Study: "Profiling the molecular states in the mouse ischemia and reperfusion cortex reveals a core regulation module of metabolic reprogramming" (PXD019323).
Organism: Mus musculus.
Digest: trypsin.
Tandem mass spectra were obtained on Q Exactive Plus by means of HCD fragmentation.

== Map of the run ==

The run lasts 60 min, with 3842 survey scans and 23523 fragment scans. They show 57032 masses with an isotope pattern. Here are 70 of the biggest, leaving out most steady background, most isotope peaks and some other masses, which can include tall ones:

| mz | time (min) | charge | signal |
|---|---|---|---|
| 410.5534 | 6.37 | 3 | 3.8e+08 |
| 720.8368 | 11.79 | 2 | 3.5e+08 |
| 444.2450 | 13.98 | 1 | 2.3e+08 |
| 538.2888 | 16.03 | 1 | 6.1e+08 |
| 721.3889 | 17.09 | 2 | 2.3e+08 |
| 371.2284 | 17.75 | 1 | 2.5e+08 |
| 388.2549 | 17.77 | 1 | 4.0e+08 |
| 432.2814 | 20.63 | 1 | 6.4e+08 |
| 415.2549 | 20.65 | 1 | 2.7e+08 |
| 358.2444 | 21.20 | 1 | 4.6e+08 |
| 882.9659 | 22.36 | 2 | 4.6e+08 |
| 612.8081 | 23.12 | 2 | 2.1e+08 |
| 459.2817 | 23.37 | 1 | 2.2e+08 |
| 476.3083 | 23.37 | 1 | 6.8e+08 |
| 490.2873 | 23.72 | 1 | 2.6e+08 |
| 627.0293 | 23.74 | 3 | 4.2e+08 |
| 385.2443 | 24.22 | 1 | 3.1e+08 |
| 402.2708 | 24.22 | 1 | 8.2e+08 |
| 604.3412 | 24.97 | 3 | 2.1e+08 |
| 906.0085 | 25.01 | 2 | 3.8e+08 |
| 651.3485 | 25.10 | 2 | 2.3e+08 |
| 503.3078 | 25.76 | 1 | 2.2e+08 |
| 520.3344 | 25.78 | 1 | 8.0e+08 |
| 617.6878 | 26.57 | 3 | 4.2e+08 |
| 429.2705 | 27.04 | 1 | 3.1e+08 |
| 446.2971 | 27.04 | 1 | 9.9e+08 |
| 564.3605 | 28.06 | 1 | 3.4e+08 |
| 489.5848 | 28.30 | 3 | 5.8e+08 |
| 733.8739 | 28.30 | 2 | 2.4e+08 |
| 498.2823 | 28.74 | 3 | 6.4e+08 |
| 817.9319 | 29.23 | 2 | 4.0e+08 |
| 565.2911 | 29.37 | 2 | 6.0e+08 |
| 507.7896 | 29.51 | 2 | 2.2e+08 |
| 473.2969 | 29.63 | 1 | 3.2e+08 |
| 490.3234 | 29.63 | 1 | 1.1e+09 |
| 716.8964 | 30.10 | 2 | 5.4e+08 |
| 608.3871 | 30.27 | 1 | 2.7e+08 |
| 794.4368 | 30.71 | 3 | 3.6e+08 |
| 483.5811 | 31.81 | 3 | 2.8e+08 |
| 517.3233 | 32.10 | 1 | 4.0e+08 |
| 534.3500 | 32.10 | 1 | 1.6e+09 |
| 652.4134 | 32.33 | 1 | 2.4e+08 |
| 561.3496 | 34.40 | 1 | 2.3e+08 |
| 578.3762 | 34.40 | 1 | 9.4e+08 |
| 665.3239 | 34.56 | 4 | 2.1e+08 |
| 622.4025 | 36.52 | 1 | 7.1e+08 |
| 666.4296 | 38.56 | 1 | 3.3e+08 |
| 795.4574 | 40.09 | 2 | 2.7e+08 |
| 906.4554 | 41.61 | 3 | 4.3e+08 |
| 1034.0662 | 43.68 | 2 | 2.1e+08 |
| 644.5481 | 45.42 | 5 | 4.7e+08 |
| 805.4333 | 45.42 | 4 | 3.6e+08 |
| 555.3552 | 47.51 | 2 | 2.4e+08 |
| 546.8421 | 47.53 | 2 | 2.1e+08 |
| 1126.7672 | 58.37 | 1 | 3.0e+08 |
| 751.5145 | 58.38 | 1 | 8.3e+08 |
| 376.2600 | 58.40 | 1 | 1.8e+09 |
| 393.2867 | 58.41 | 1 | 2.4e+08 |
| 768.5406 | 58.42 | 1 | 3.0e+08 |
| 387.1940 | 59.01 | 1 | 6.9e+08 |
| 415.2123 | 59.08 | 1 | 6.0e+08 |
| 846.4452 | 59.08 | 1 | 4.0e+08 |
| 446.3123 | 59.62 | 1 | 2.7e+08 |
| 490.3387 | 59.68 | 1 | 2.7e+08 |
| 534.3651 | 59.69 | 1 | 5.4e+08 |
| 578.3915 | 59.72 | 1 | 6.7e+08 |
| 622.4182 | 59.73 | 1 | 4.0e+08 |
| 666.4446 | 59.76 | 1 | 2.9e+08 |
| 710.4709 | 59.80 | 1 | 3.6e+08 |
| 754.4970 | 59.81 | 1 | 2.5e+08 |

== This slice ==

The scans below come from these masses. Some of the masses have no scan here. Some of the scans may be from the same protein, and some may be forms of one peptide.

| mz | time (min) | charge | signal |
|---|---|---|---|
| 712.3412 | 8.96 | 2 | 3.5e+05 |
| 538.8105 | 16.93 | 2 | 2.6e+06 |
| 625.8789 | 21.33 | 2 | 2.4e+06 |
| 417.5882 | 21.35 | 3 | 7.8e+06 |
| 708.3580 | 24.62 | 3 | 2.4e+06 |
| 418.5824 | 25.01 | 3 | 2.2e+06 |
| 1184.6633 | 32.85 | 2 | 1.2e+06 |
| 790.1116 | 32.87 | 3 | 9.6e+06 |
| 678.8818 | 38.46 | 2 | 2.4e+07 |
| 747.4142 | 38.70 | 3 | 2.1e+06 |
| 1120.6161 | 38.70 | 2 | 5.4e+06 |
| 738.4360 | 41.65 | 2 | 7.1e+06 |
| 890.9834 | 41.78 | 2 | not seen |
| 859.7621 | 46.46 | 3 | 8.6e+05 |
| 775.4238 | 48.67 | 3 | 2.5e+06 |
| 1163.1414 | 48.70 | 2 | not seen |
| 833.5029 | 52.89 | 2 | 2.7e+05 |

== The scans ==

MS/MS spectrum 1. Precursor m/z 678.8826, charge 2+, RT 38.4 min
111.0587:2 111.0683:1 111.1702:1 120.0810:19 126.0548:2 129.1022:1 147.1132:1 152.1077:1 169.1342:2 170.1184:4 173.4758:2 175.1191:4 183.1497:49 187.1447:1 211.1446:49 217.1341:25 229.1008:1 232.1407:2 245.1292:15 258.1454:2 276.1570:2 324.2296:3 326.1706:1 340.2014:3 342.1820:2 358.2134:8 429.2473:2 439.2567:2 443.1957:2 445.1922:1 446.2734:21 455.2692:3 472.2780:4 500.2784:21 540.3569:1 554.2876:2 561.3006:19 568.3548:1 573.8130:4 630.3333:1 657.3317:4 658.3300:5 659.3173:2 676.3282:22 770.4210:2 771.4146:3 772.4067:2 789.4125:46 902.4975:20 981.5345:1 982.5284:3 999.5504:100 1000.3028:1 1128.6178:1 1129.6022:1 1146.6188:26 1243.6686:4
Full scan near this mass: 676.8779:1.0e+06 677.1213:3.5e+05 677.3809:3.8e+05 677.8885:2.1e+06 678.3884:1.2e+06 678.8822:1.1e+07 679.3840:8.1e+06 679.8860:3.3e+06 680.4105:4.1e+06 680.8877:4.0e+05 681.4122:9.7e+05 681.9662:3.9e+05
Assignments: 175.1191 is y1 | 232.1407 is y2 | 446.2734 is y3 | 561.3006 is y4 | 676.3282 is y5 | 789.4125 is y6 | 902.4975 is y7 | 999.5504 is y8 | 500.2784 is y8^2 | 1146.6188 is y9 | 573.8130 is y9^2 | 1243.6686 is y10 | 211.1446 is b2 | 358.2134 is b3 | 455.2692 is b4 | 568.3548 is b5 | 429.2473 is y3-NH3 | 981.5345 is y8-H2O | 982.5284 is y8-NH3 | 1128.6178 is y9-H2O | 1129.6022 is y9-NH3 | 340.2014 is b3-H2O | 183.1497 is a2 | 540.3569 is a5 | 217.1341 is internal PF-CO | 245.1292 is internal PF | 324.2296 is internal PII | 342.1820 is internal PFP | 439.2567 is internal PIID | 445.1922 is internal DDK(+86.04) | 554.2876 is internal PIIDD | 120.0810 is imm F
Assignment: LPFPIIDDK(+86.04)GR
Estimated confidence: 0.90
Protein: Peroxiredoxin-6 (Prdx6, O08709)

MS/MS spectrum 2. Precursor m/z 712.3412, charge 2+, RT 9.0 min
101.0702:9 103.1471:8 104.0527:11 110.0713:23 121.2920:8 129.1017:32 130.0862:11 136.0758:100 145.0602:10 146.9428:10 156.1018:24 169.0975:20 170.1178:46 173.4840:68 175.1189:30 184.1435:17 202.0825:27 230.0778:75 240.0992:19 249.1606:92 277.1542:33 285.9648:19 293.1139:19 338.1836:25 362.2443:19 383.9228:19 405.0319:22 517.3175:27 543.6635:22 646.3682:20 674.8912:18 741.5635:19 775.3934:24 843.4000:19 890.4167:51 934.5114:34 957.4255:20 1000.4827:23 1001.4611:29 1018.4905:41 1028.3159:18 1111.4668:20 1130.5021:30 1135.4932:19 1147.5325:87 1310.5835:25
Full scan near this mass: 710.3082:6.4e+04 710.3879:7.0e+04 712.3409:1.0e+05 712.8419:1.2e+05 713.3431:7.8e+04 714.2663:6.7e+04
Assignments: 175.1189 is y1 | 517.3175 is y3 | 775.3934 is y5 | 890.4167 is y6 | 1018.4905 is y7 | 1147.5325 is y8 | 1310.5835 is y9 | 277.1542 is b2 | 1000.4827 is y7-H2O | 1001.4611 is y7-NH3 | 1130.5021 is y8-NH3 | 249.1606 is a2 | 293.1139 is internal YE | 101.0702 is imm Q | 136.0758 is imm Y
Assignment: IYEQDEEK(+86.04)QR
Estimated confidence: 0.90
Protein: Glyoxalase domain-containing protein 4 (Glod4, Q9CPV4)

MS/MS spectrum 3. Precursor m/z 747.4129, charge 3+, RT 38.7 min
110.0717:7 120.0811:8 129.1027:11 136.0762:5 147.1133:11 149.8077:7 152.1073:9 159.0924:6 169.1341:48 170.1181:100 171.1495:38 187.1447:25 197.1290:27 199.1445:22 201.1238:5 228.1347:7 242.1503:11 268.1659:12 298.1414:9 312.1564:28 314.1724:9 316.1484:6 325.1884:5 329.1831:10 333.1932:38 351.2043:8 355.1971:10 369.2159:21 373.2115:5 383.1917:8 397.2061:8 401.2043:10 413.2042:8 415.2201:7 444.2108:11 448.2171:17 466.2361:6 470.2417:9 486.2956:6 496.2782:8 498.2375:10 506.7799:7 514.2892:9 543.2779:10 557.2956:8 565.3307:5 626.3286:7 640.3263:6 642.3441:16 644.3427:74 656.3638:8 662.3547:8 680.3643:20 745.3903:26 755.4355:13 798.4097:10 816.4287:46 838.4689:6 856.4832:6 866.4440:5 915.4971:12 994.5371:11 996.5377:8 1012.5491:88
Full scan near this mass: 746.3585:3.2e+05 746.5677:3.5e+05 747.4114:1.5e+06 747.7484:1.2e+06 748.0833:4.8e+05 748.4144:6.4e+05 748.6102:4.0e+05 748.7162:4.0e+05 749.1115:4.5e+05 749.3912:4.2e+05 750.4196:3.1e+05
Assignments: 147.1133 is y1 | 333.1932 is y2 | 448.2171 is y3 | 644.3427 is y5 | 745.3903 is y6 | 816.4287 is y7 | 915.4971 is y8 | 1012.5491 is y9 | 506.7799 is y9^2 | 199.1445 is b2 | 314.1724 is b3 | 401.2043 is b4 | 514.2892 is b5 | 642.3441 is b6 | 755.4355 is b7 | 856.4832 is b8 | 129.1027 is y1-H2O | 626.3286 is y5-H2O | 798.4097 is y7-H2O | 994.5371 is y9-H2O | 383.1917 is b4-H2O | 496.2782 is b5-H2O | 838.4689 is b8-H2O | 996.5377 is b10-H2O | 171.1495 is a2 | 373.2115 is a4 | 486.2956 is a5 | 169.1341 is internal PV-CO | 197.1290 is internal PV | 201.1238 is internal SL | 242.1503 is internal LQ | 268.1659 is internal PVA | 312.1564 is internal PVD | 329.1831 is internal SLQ | 369.2159 is internal PVAT | 413.2042 is internal TPVD | 415.2201 is internal VDSL | 444.2108 is internal DSLQ | 498.2375 is internal PVDW | 159.0924 is imm W
Assignment: VVDSLQLTGTK(+86.04)PVATPVDWK
Estimated confidence: 0.90
Protein: Peroxiredoxin-6 (Prdx6, O08709)

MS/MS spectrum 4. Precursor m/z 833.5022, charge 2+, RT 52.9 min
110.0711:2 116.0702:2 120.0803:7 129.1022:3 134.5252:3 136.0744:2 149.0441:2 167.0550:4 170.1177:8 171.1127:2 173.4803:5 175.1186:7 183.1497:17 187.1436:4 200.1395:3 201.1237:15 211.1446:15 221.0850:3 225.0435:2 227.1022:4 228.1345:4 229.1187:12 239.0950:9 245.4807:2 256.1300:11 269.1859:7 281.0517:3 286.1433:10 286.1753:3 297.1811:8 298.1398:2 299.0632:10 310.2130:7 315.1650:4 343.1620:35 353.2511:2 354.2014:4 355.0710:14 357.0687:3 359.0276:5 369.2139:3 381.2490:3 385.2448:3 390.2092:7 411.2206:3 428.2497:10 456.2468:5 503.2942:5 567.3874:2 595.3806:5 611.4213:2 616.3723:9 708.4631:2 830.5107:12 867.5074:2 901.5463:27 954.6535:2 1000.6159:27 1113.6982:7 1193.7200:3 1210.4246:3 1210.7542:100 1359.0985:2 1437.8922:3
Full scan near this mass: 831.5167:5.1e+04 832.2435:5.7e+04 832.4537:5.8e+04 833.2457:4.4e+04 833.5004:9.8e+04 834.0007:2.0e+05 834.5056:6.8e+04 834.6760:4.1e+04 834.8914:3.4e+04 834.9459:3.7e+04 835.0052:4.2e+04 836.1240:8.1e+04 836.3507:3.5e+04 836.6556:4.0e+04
Assignments: 175.1186 is y1 | 390.2092 is y3 | 503.2942 is y4 | 616.3723 is y5 | 830.5107 is y6 | 901.5463 is y7 | 1000.6159 is y8 | 1113.6982 is y9 | 1210.7542 is y10 | 1437.8922 is y13 | 229.1187 is b2 | 286.1433 is b3 | 343.1620 is b4 | 456.2468 is b5 | 1193.7200 is y10-NH3 | 201.1237 is a2 | 315.1650 is a4 | 428.2497 is a5 | 171.1127 is internal LG | 183.1497 is internal LP-CO | 200.1395 is internal LN-CO | 211.1446 is internal LP | 228.1345 is internal LN | 286.1753 is internal AK(+86.04) | 310.2130 is internal PIV | 381.2490 is internal GLPI | 385.2448 is internal VAK(+86.04) | 595.3806 is internal PIVAK(+86.04) | 708.4631 is internal PIVAK(+86.04)I
Assignment: DLGGLPIVAK(+86.04)ILNTR
Estimated confidence: 0.90
Protein: Armadillo repeat-containing X-linked protein 3 (Armcx3, Q8BHS6)

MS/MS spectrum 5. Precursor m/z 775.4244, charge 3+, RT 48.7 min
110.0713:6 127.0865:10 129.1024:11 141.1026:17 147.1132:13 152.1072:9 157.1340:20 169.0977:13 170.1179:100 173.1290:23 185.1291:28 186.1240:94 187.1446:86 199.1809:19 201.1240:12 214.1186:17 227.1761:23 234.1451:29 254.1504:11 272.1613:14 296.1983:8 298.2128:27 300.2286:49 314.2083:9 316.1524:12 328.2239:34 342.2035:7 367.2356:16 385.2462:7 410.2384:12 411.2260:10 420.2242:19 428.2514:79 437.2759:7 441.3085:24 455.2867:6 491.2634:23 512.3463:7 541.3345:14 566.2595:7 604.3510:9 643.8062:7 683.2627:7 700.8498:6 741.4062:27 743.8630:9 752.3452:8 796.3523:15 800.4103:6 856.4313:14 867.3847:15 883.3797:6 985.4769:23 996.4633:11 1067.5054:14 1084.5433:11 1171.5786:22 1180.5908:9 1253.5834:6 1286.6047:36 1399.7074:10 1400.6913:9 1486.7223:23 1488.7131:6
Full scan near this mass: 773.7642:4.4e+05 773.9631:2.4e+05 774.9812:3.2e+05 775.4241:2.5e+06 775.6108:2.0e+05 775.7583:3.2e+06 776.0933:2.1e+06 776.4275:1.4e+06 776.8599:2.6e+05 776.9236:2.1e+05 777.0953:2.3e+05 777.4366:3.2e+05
Assignments: 147.1132 is y1 | 234.1451 is y2 | 420.2242 is y3 | 491.2634 is y4 | 604.3510 is y5 | 741.4062 is y6 | 856.4313 is y7 | 985.4769 is y8 | 1084.5433 is y9 | 1171.5786 is y10 | 1286.6047 is y11 | 643.8062 is y11^2 | 1486.7223 is y13 | 743.8630 is y13^2 | 800.4103 is y14^2 | 214.1186 is b2 | 428.2514 is b3 | 541.3345 is b4 | 129.1024 is y1-H2O | 410.2384 is b3-H2O | 411.2260 is b3-NH3 | 186.1240 is a2 | 157.1340 is internal IA-CO | 173.1290 is internal LS-CO | 185.1291 is internal IA | 199.1809 is internal LI-CO | 201.1240 is internal LS | 227.1761 is internal LI | 254.1504 is internal ALS-H2O | 272.1613 is internal ALS | 298.2128 is internal LIA | 300.2286 is internal K(+86.04)L-CO | 314.2083 is internal VK(+86.04) | 316.1524 is internal SID | 328.2239 is internal K(+86.04)L | 385.2462 is internal IALS | 441.3085 is internal K(+86.04)LI | 512.3463 is internal K(+86.04)LIA | 110.0713 is imm H
Assignment: NVK(+86.04)LIALSIDSVEDHLAWSK
Estimated confidence: 0.90
Protein: Peroxiredoxin-6 (Prdx6, O08709)

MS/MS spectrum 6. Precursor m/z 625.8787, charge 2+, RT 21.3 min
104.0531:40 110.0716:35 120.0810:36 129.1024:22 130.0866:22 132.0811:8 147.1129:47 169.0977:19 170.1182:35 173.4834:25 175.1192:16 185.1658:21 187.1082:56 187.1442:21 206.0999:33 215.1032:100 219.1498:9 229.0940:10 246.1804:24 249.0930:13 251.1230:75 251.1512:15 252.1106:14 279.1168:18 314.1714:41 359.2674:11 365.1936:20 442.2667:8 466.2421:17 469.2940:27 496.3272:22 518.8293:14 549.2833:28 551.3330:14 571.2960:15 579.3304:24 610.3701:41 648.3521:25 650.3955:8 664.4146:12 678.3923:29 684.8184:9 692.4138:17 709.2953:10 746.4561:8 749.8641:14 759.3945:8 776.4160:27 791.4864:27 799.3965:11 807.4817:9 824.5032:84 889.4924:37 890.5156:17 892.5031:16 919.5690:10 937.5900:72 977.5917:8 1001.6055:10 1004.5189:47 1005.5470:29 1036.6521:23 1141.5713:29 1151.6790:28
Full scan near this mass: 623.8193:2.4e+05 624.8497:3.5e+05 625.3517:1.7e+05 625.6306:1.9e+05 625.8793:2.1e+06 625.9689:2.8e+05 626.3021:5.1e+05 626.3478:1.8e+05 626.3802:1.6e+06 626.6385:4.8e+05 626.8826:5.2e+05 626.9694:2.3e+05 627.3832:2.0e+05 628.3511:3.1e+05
Assignments: 147.1129 is y1 | 246.1804 is y2 | 359.2674 is y3 | 496.3272 is y4 | 610.3701 is y5 | 824.5032 is y6 | 937.5900 is y7 | 469.2940 is y7^2 | 1036.6521 is y8 | 518.8293 is y8^2 | 1151.6790 is y9 | 215.1032 is b2 | 314.1714 is b3 | 892.5031 is b7 | 129.1024 is y1-H2O | 130.0866 is y1-NH3 | 807.4817 is y6-NH3 | 187.1082 is a2 | 251.1512 is internal HL | 252.1106 is internal NH | 365.1936 is internal NHL | 442.2667 is internal LK(+86.04)N | 466.2421 is internal K(+86.04)NH | 579.3304 is internal LK(+86.04)NH | 110.0716 is imm H
Assignment: VDVLK(+86.04)NHLVK
Estimated confidence: 0.90
Protein: Serine/threonine-protein phosphatase 2B catalytic subunit beta isoform (Ppp3cb, P48453)

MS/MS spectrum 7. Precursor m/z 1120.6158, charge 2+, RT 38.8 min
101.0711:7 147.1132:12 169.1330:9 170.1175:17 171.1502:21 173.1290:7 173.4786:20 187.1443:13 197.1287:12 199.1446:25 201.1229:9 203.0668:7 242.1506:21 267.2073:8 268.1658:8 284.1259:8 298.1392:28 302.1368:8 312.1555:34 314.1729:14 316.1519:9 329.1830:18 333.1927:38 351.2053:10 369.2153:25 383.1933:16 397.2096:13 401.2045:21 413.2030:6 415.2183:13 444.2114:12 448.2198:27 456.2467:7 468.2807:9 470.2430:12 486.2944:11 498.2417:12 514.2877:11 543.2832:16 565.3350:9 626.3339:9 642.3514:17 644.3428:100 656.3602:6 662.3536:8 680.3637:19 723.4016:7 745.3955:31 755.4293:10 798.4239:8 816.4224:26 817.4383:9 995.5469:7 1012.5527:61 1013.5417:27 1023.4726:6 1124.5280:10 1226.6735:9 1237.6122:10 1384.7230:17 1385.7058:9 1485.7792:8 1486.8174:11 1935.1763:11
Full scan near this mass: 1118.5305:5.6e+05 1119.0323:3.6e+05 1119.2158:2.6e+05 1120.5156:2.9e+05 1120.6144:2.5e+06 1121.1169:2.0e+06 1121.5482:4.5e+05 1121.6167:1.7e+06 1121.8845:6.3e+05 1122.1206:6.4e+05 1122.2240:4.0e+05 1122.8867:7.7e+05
The same neutral mass as scan 3, at another charge and at about the same time. Shared peaks include that scan's b7, y1, y2, y3, y5, y6, y7 and y9.
Assignments: 147.1132 is y1 | 333.1927 is y2 | 448.2198 is y3 | 644.3428 is y5 | 745.3955 is y6 | 816.4224 is y7 | 1012.5527 is y9 | 1226.6735 is y10 | 1384.7230 is y12 | 1485.7792 is y13 | 199.1446 is b2 | 314.1729 is b3 | 401.2045 is b4 | 514.2877 is b5 | 642.3514 is b6 | 755.4293 is b7 | 626.3339 is y5-H2O | 798.4239 is y7-H2O | 383.1933 is b4-H2O | 171.1502 is a2 | 486.2944 is a5 | 169.1330 is internal PV-CO | 173.1290 is internal SL-CO | 197.1287 is internal PV | 201.1229 is internal SL | 203.0668 is internal DS | 242.1506 is internal LQ | 268.1658 is internal PVA | 284.1259 is internal VDS-H2O | 298.1392 is internal DSL-H2O | 302.1368 is internal VDS | 312.1555 is internal PVD | 316.1519 is internal DSL | 329.1830 is internal SLQ | 369.2153 is internal PVAT | 413.2030 is internal TPVD | 415.2183 is internal VDSL | 444.2114 is internal DSLQ | 565.3350 is internal PVATPV | 101.0711 is imm Q
Assignment: VVDSLQLTGTK(+86.04)PVATPVDWK
Estimated confidence: 0.90
Protein: Peroxiredoxin-6 (Prdx6, O08709)

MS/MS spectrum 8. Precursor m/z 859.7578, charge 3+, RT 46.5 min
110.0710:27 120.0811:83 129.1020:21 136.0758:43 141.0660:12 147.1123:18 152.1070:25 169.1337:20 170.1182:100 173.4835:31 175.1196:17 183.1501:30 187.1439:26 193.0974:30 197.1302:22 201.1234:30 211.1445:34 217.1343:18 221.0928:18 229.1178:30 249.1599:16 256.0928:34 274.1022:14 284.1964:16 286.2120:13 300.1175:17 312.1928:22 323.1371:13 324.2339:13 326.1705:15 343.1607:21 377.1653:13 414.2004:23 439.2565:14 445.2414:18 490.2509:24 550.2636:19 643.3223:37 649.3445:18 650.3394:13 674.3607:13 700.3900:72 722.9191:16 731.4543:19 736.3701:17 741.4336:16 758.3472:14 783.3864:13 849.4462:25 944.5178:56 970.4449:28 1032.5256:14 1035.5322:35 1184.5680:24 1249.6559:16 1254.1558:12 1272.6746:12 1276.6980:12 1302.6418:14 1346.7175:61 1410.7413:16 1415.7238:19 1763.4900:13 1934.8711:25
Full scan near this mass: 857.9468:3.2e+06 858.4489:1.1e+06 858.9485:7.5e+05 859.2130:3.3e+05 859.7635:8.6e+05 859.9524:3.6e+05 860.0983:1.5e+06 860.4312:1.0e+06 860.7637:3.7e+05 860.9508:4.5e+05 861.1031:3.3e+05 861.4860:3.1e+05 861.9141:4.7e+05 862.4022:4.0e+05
Assignments: 147.1123 is y1 | 377.1653 is y3 | 490.2509 is y4 | 700.3900 is y6 | 944.5178 is y8 | 229.1178 is b2 | 343.1607 is b3 | 414.2004 is b4 | 129.1020 is y1-H2O | 201.1234 is a2 | 439.2565 is internal PIID | 120.0811 is imm F | 136.0758 is imm Y
Assignment: DINAYN(+0.98)GETPTEK(+86.04)LPFPIIDDK
Estimated confidence: 0.40
Also possible: other 0.60
Protein: Peroxiredoxin-6 (Prdx6, O08709), if the peptide is right

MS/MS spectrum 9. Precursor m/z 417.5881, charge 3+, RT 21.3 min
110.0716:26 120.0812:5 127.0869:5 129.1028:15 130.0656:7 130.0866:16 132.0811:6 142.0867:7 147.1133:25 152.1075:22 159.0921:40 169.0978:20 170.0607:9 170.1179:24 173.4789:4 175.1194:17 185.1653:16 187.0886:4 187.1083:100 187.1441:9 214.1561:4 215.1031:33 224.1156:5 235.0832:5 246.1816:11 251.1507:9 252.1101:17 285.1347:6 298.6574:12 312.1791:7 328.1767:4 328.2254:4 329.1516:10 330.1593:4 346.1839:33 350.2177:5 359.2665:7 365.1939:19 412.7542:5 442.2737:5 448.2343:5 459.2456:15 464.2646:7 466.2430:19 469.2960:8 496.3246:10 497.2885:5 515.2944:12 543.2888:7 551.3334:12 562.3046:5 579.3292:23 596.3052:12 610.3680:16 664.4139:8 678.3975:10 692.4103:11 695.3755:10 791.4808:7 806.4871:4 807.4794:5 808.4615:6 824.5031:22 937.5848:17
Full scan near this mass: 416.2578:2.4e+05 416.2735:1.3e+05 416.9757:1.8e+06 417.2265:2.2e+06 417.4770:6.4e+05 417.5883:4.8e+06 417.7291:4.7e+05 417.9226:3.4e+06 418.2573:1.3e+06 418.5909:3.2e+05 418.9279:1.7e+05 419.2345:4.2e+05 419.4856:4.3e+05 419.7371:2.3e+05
The same neutral mass as scan 6, in a different charge state and at about the same time. Shared peaks include scan 6's y1, y2, y3, y4, y5, y6, y7 and y7^2.
Assignments: 147.1133 is y1 | 246.1816 is y2 | 359.2665 is y3 | 496.3246 is y4 | 610.3680 is y5 | 824.5031 is y6 | 412.7542 is y6^2 | 937.5848 is y7 | 469.2960 is y7^2 | 215.1031 is b2 | 129.1028 is y1-H2O | 130.0866 is y1-NH3 | 807.4794 is y6-NH3 | 187.1083 is a2 | 350.2177 is internal HLV | 365.1939 is internal NHL | 464.2646 is internal NHLV | 466.2430 is internal K(+86.04)NH | 579.3292 is internal LK(+86.04)NH | 110.0716 is imm H
Assignment: VDVLK(+86.04)NHLVK
Estimated confidence: 0.90
Protein: Serine/threonine-protein phosphatase 2B catalytic subunit beta isoform (Ppp3cb, P48453)

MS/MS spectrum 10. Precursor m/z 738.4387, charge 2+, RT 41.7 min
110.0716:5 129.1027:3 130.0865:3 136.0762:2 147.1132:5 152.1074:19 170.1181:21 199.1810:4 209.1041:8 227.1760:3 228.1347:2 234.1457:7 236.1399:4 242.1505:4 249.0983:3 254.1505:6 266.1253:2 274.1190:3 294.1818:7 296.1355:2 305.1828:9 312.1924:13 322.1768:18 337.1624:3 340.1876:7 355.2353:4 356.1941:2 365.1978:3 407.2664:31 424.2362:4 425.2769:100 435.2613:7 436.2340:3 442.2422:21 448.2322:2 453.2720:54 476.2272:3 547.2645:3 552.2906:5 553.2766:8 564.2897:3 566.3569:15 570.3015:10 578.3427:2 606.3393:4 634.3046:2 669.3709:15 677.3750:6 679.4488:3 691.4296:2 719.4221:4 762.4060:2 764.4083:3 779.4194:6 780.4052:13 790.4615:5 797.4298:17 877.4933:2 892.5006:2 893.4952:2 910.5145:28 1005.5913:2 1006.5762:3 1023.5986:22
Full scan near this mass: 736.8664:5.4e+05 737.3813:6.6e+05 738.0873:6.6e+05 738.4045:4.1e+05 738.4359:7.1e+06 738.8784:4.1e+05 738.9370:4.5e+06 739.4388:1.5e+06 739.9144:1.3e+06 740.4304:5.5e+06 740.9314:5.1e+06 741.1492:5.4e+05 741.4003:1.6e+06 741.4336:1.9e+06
Assignments: none
Assignment: no confident match

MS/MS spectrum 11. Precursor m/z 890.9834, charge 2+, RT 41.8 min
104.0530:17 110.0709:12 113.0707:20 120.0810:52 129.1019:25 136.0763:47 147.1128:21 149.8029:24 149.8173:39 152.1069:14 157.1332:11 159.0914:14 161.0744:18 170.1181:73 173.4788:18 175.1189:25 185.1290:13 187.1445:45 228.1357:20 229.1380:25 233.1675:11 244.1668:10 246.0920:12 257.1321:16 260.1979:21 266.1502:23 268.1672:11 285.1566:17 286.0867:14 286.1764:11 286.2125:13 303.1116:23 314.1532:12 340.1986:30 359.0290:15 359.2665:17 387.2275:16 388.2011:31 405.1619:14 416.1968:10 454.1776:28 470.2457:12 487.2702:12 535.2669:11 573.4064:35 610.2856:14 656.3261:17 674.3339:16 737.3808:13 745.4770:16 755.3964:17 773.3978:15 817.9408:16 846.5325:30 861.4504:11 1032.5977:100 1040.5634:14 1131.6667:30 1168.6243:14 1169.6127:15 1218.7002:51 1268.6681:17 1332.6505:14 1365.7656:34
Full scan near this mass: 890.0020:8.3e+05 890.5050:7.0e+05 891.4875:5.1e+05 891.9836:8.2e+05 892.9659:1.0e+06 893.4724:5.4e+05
Assignments: 147.1128 is y1 | 260.1979 is y2 | 359.2665 is y3 | 745.4770 is y6 | 846.5325 is y7 | 1032.5977 is y9 | 1131.6667 is y10 | 1218.7002 is y11 | 1365.7656 is y12 | 246.0920 is b3 | 303.1116 is b4 | 416.1968 is b5 | 129.1019 is y1-H2O | 161.0744 is a2 | 388.2011 is a5 | 228.1357 is internal GGL | 387.2275 is internal TAK(+86.04) | 104.0530 is imm M | 120.0810 is imm F
Assignment: GMGGLFSVGETTAK(+86.04)VLK
Estimated confidence: 0.90
Protein: Mitochondrial inner membrane m-AAA protease component AFG3L2 (Afg3l2, Q8JZQ2)

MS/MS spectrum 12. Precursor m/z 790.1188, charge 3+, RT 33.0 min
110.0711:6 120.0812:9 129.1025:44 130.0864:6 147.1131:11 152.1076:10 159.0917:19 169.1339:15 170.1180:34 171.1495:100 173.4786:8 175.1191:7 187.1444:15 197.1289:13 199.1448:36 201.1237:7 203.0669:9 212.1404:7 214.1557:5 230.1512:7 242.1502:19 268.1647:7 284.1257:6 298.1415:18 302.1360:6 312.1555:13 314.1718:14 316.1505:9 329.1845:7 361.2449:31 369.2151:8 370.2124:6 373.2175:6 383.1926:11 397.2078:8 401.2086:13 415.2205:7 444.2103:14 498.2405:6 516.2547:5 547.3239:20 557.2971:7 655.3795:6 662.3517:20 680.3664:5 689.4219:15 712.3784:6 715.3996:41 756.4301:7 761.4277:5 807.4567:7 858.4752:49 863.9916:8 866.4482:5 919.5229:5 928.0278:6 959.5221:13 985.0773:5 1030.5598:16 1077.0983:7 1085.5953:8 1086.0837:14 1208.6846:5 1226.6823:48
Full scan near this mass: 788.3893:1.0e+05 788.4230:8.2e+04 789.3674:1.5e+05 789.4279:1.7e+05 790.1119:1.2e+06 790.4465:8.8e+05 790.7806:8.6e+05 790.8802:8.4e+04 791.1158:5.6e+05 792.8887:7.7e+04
Against scan 7, the neutral mass is about 128.12 Da heavier. The peaks in common include scan 7's b2, b3, b4 and y1.
Assignments: 147.1131 is y1 | 361.2449 is y2 | 547.3239 is y3 | 662.3517 is y4 | 761.4277 is y5 | 858.4752 is y6 | 959.5221 is y7 | 1030.5598 is y8 | 1226.6823 is y10 | 807.4567 is y14^2 | 863.9916 is y15^2 | 928.0278 is y16^2 | 1085.5953 is y19^2 | 199.1448 is b2 | 314.1718 is b3 | 401.2086 is b4 | 129.1025 is y1-H2O | 130.0864 is y1-NH3 | 383.1926 is b4-H2O | 171.1495 is a2 | 169.1339 is internal PV-CO | 197.1289 is internal PV | 201.1237 is internal SL | 203.0669 is internal DS | 212.1404 is internal TK-H2O | 214.1557 is internal LQ-CO | 230.1512 is internal TK | 242.1502 is internal LQ | 268.1647 is internal PVA | 284.1257 is internal VDS-H2O | 298.1415 is internal DSL-H2O | 302.1360 is internal VDS | 312.1555 is internal PVD | 316.1505 is internal DSL | 329.1845 is internal SLQ | 369.2151 is internal PVAT | 415.2205 is internal VDSL | 444.2103 is internal DSLQ | 159.0917 is imm W
Assignment: VVDSLQLTGTKPVATPVDWK(+86.04)K
Estimated confidence: 0.90
Protein: Peroxiredoxin-6 (Prdx6, O08709)

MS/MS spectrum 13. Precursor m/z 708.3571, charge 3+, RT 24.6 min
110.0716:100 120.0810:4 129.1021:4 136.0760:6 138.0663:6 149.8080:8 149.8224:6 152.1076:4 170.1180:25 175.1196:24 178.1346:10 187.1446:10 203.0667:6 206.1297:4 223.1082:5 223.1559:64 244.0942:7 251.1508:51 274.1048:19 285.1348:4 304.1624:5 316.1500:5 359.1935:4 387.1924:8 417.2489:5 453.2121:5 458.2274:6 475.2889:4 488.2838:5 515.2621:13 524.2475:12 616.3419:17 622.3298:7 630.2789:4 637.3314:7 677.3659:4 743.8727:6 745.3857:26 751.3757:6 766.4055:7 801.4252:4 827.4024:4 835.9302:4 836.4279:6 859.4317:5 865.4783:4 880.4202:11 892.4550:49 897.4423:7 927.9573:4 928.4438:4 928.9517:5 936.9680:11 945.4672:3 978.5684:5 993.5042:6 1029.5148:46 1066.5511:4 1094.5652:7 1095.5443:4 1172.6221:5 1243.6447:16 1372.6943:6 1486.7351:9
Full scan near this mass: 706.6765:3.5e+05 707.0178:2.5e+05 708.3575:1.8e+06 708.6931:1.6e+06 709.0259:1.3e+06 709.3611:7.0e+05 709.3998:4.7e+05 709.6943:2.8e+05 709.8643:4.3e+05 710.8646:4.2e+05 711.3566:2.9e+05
Assignments: 175.1196 is y1 | 304.1624 is y2 | 417.2489 is y3 | 488.2838 is y4 | 616.3419 is y5 | 745.3857 is y6 | 892.4550 is y7 | 1029.5148 is y8 | 515.2621 is y8^2 | 1243.6447 is y9 | 622.3298 is y9^2 | 1372.6943 is y10 | 1486.7351 is y11 | 743.8727 is y11^2 | 835.9302 is y13^2 | 936.9680 is y15^2 | 993.5042 is y16^2 | 251.1508 is b2 | 453.2121 is b4 | 524.2475 is b5 | 637.3314 is b6 | 751.3757 is b7 | 880.4202 is b8 | 927.9573 is y15-H2O^2 | 928.4438 is y15-NH3^2 | 223.1559 is a2 | 203.0667 is internal SD | 244.0942 is internal NE | 274.1048 is internal SDA | 285.1348 is internal HF | 316.1500 is internal LSD | 458.2274 is internal NEK(+86.04) | 110.0716 is imm H | 120.0810 is imm F | 836.4279 is y13^2 M+1 | 928.9517 is y15-NH3^2 M+1
Assignment: HLSDAINEK(+86.04)HFEQAIER
Estimated confidence: 0.90
Protein: Mitochondrial inner membrane m-AAA protease component AFG3L2 (Afg3l2, Q8JZQ2)

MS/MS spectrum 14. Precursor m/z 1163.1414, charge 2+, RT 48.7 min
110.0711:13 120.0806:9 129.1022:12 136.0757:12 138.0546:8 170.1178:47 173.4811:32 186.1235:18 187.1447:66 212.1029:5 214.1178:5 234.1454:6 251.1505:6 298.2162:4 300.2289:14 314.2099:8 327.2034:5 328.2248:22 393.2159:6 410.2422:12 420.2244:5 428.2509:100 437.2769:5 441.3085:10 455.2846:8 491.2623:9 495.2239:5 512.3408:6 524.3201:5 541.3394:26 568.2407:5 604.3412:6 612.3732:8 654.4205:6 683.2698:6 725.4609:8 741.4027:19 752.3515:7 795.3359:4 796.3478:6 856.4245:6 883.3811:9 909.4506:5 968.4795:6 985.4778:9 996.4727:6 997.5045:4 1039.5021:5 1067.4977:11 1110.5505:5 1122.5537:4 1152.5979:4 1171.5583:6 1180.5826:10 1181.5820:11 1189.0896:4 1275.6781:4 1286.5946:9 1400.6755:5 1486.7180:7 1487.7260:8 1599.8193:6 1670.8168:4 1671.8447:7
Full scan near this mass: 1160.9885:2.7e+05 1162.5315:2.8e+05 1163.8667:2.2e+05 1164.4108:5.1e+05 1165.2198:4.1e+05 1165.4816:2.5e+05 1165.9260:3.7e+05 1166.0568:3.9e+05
Assignments: 234.1454 is y2 | 420.2244 is y3 | 491.2623 is y4 | 604.3412 is y5 | 741.4027 is y6 | 856.4245 is y7 | 985.4778 is y8 | 1171.5583 is y10 | 1286.5946 is y11 | 1486.7180 is y13 | 1599.8193 is y14 | 1670.8168 is y15 | 214.1178 is b2 | 428.2509 is b3 | 541.3394 is b4 | 654.4205 is b5 | 725.4609 is b6 | 129.1022 is y1-H2O | 1067.4977 is y9-NH3 | 410.2422 is b3-H2O | 186.1235 is a2 | 251.1505 is internal HL | 300.2289 is internal K(+86.04)L-CO | 314.2099 is internal VK(+86.04) | 328.2248 is internal K(+86.04)L | 441.3085 is internal K(+86.04)LI | 495.2239 is internal EDHL | 512.3408 is internal K(+86.04)LIA | 110.0711 is imm H | 1487.7260 is y13 M+1
Assignment: NVK(+86.04)LIALSIDSVEDHLAWSK selected as M+1
Estimated confidence: 0.90
Protein: Peroxiredoxin-6 (Prdx6, O08709)

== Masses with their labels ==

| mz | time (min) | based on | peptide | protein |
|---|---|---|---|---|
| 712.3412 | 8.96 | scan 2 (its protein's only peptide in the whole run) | IYEQDEEK(+86.04)QR | Glod4 (rests on one peptide) |
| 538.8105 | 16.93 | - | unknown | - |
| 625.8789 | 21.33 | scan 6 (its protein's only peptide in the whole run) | VDVLK(+86.04)NHLVK | Ppp3cb (rests on one peptide) |
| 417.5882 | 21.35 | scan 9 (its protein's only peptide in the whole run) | VDVLK(+86.04)NHLVK | Ppp3cb (rests on one peptide) |
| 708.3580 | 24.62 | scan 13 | HLSDAINEK(+86.04)HFEQAIER | Afg3l2 |
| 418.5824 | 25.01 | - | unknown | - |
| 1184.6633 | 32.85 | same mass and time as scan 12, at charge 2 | VVDSLQLTGTKPVATPVDWK(+86.04)K | Prdx6 |
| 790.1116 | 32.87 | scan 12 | VVDSLQLTGTKPVATPVDWK(+86.04)K | Prdx6 |
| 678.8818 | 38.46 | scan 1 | LPFPIIDDK(+86.04)GR | Prdx6 |
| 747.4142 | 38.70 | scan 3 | VVDSLQLTGTK(+86.04)PVATPVDWK | Prdx6 |
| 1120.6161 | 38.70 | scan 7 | VVDSLQLTGTK(+86.04)PVATPVDWK | Prdx6 |
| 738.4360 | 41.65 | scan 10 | unknown | - |
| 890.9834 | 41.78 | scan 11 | GMGGLFSVGETTAK(+86.04)VLK | Afg3l2 |
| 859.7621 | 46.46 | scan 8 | DINAYN(+0.98)GETPTEK(+86.04)LPFPIIDDK (only a guess) | Prdx6, if the peptide is right |
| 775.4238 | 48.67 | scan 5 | NVK(+86.04)LIALSIDSVEDHLAWSK | Prdx6 |
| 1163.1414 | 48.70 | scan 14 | NVK(+86.04)LIALSIDSVEDHLAWSK selected as M+1 | Prdx6 |
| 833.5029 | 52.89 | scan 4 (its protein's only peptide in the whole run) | DLGGLPIVAK(+86.04)ILNTR | Armcx3 (rests on one peptide) |

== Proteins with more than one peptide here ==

- Scans 1, 3, 5, 7, 12 and 14: 4 peptides of Peroxiredoxin-6 (Prdx6, O08709). These scans cover residues 65-84, 98-108 and 163-183 of its 224 residues. Scan 8 may belong here too.
- Scans 11 and 13: 2 peptides of Mitochondrial inner membrane m-AAA protease component AFG3L2 (Afg3l2, Q8JZQ2). These scans cover residues 283-299 and 534-550 of its 802 residues.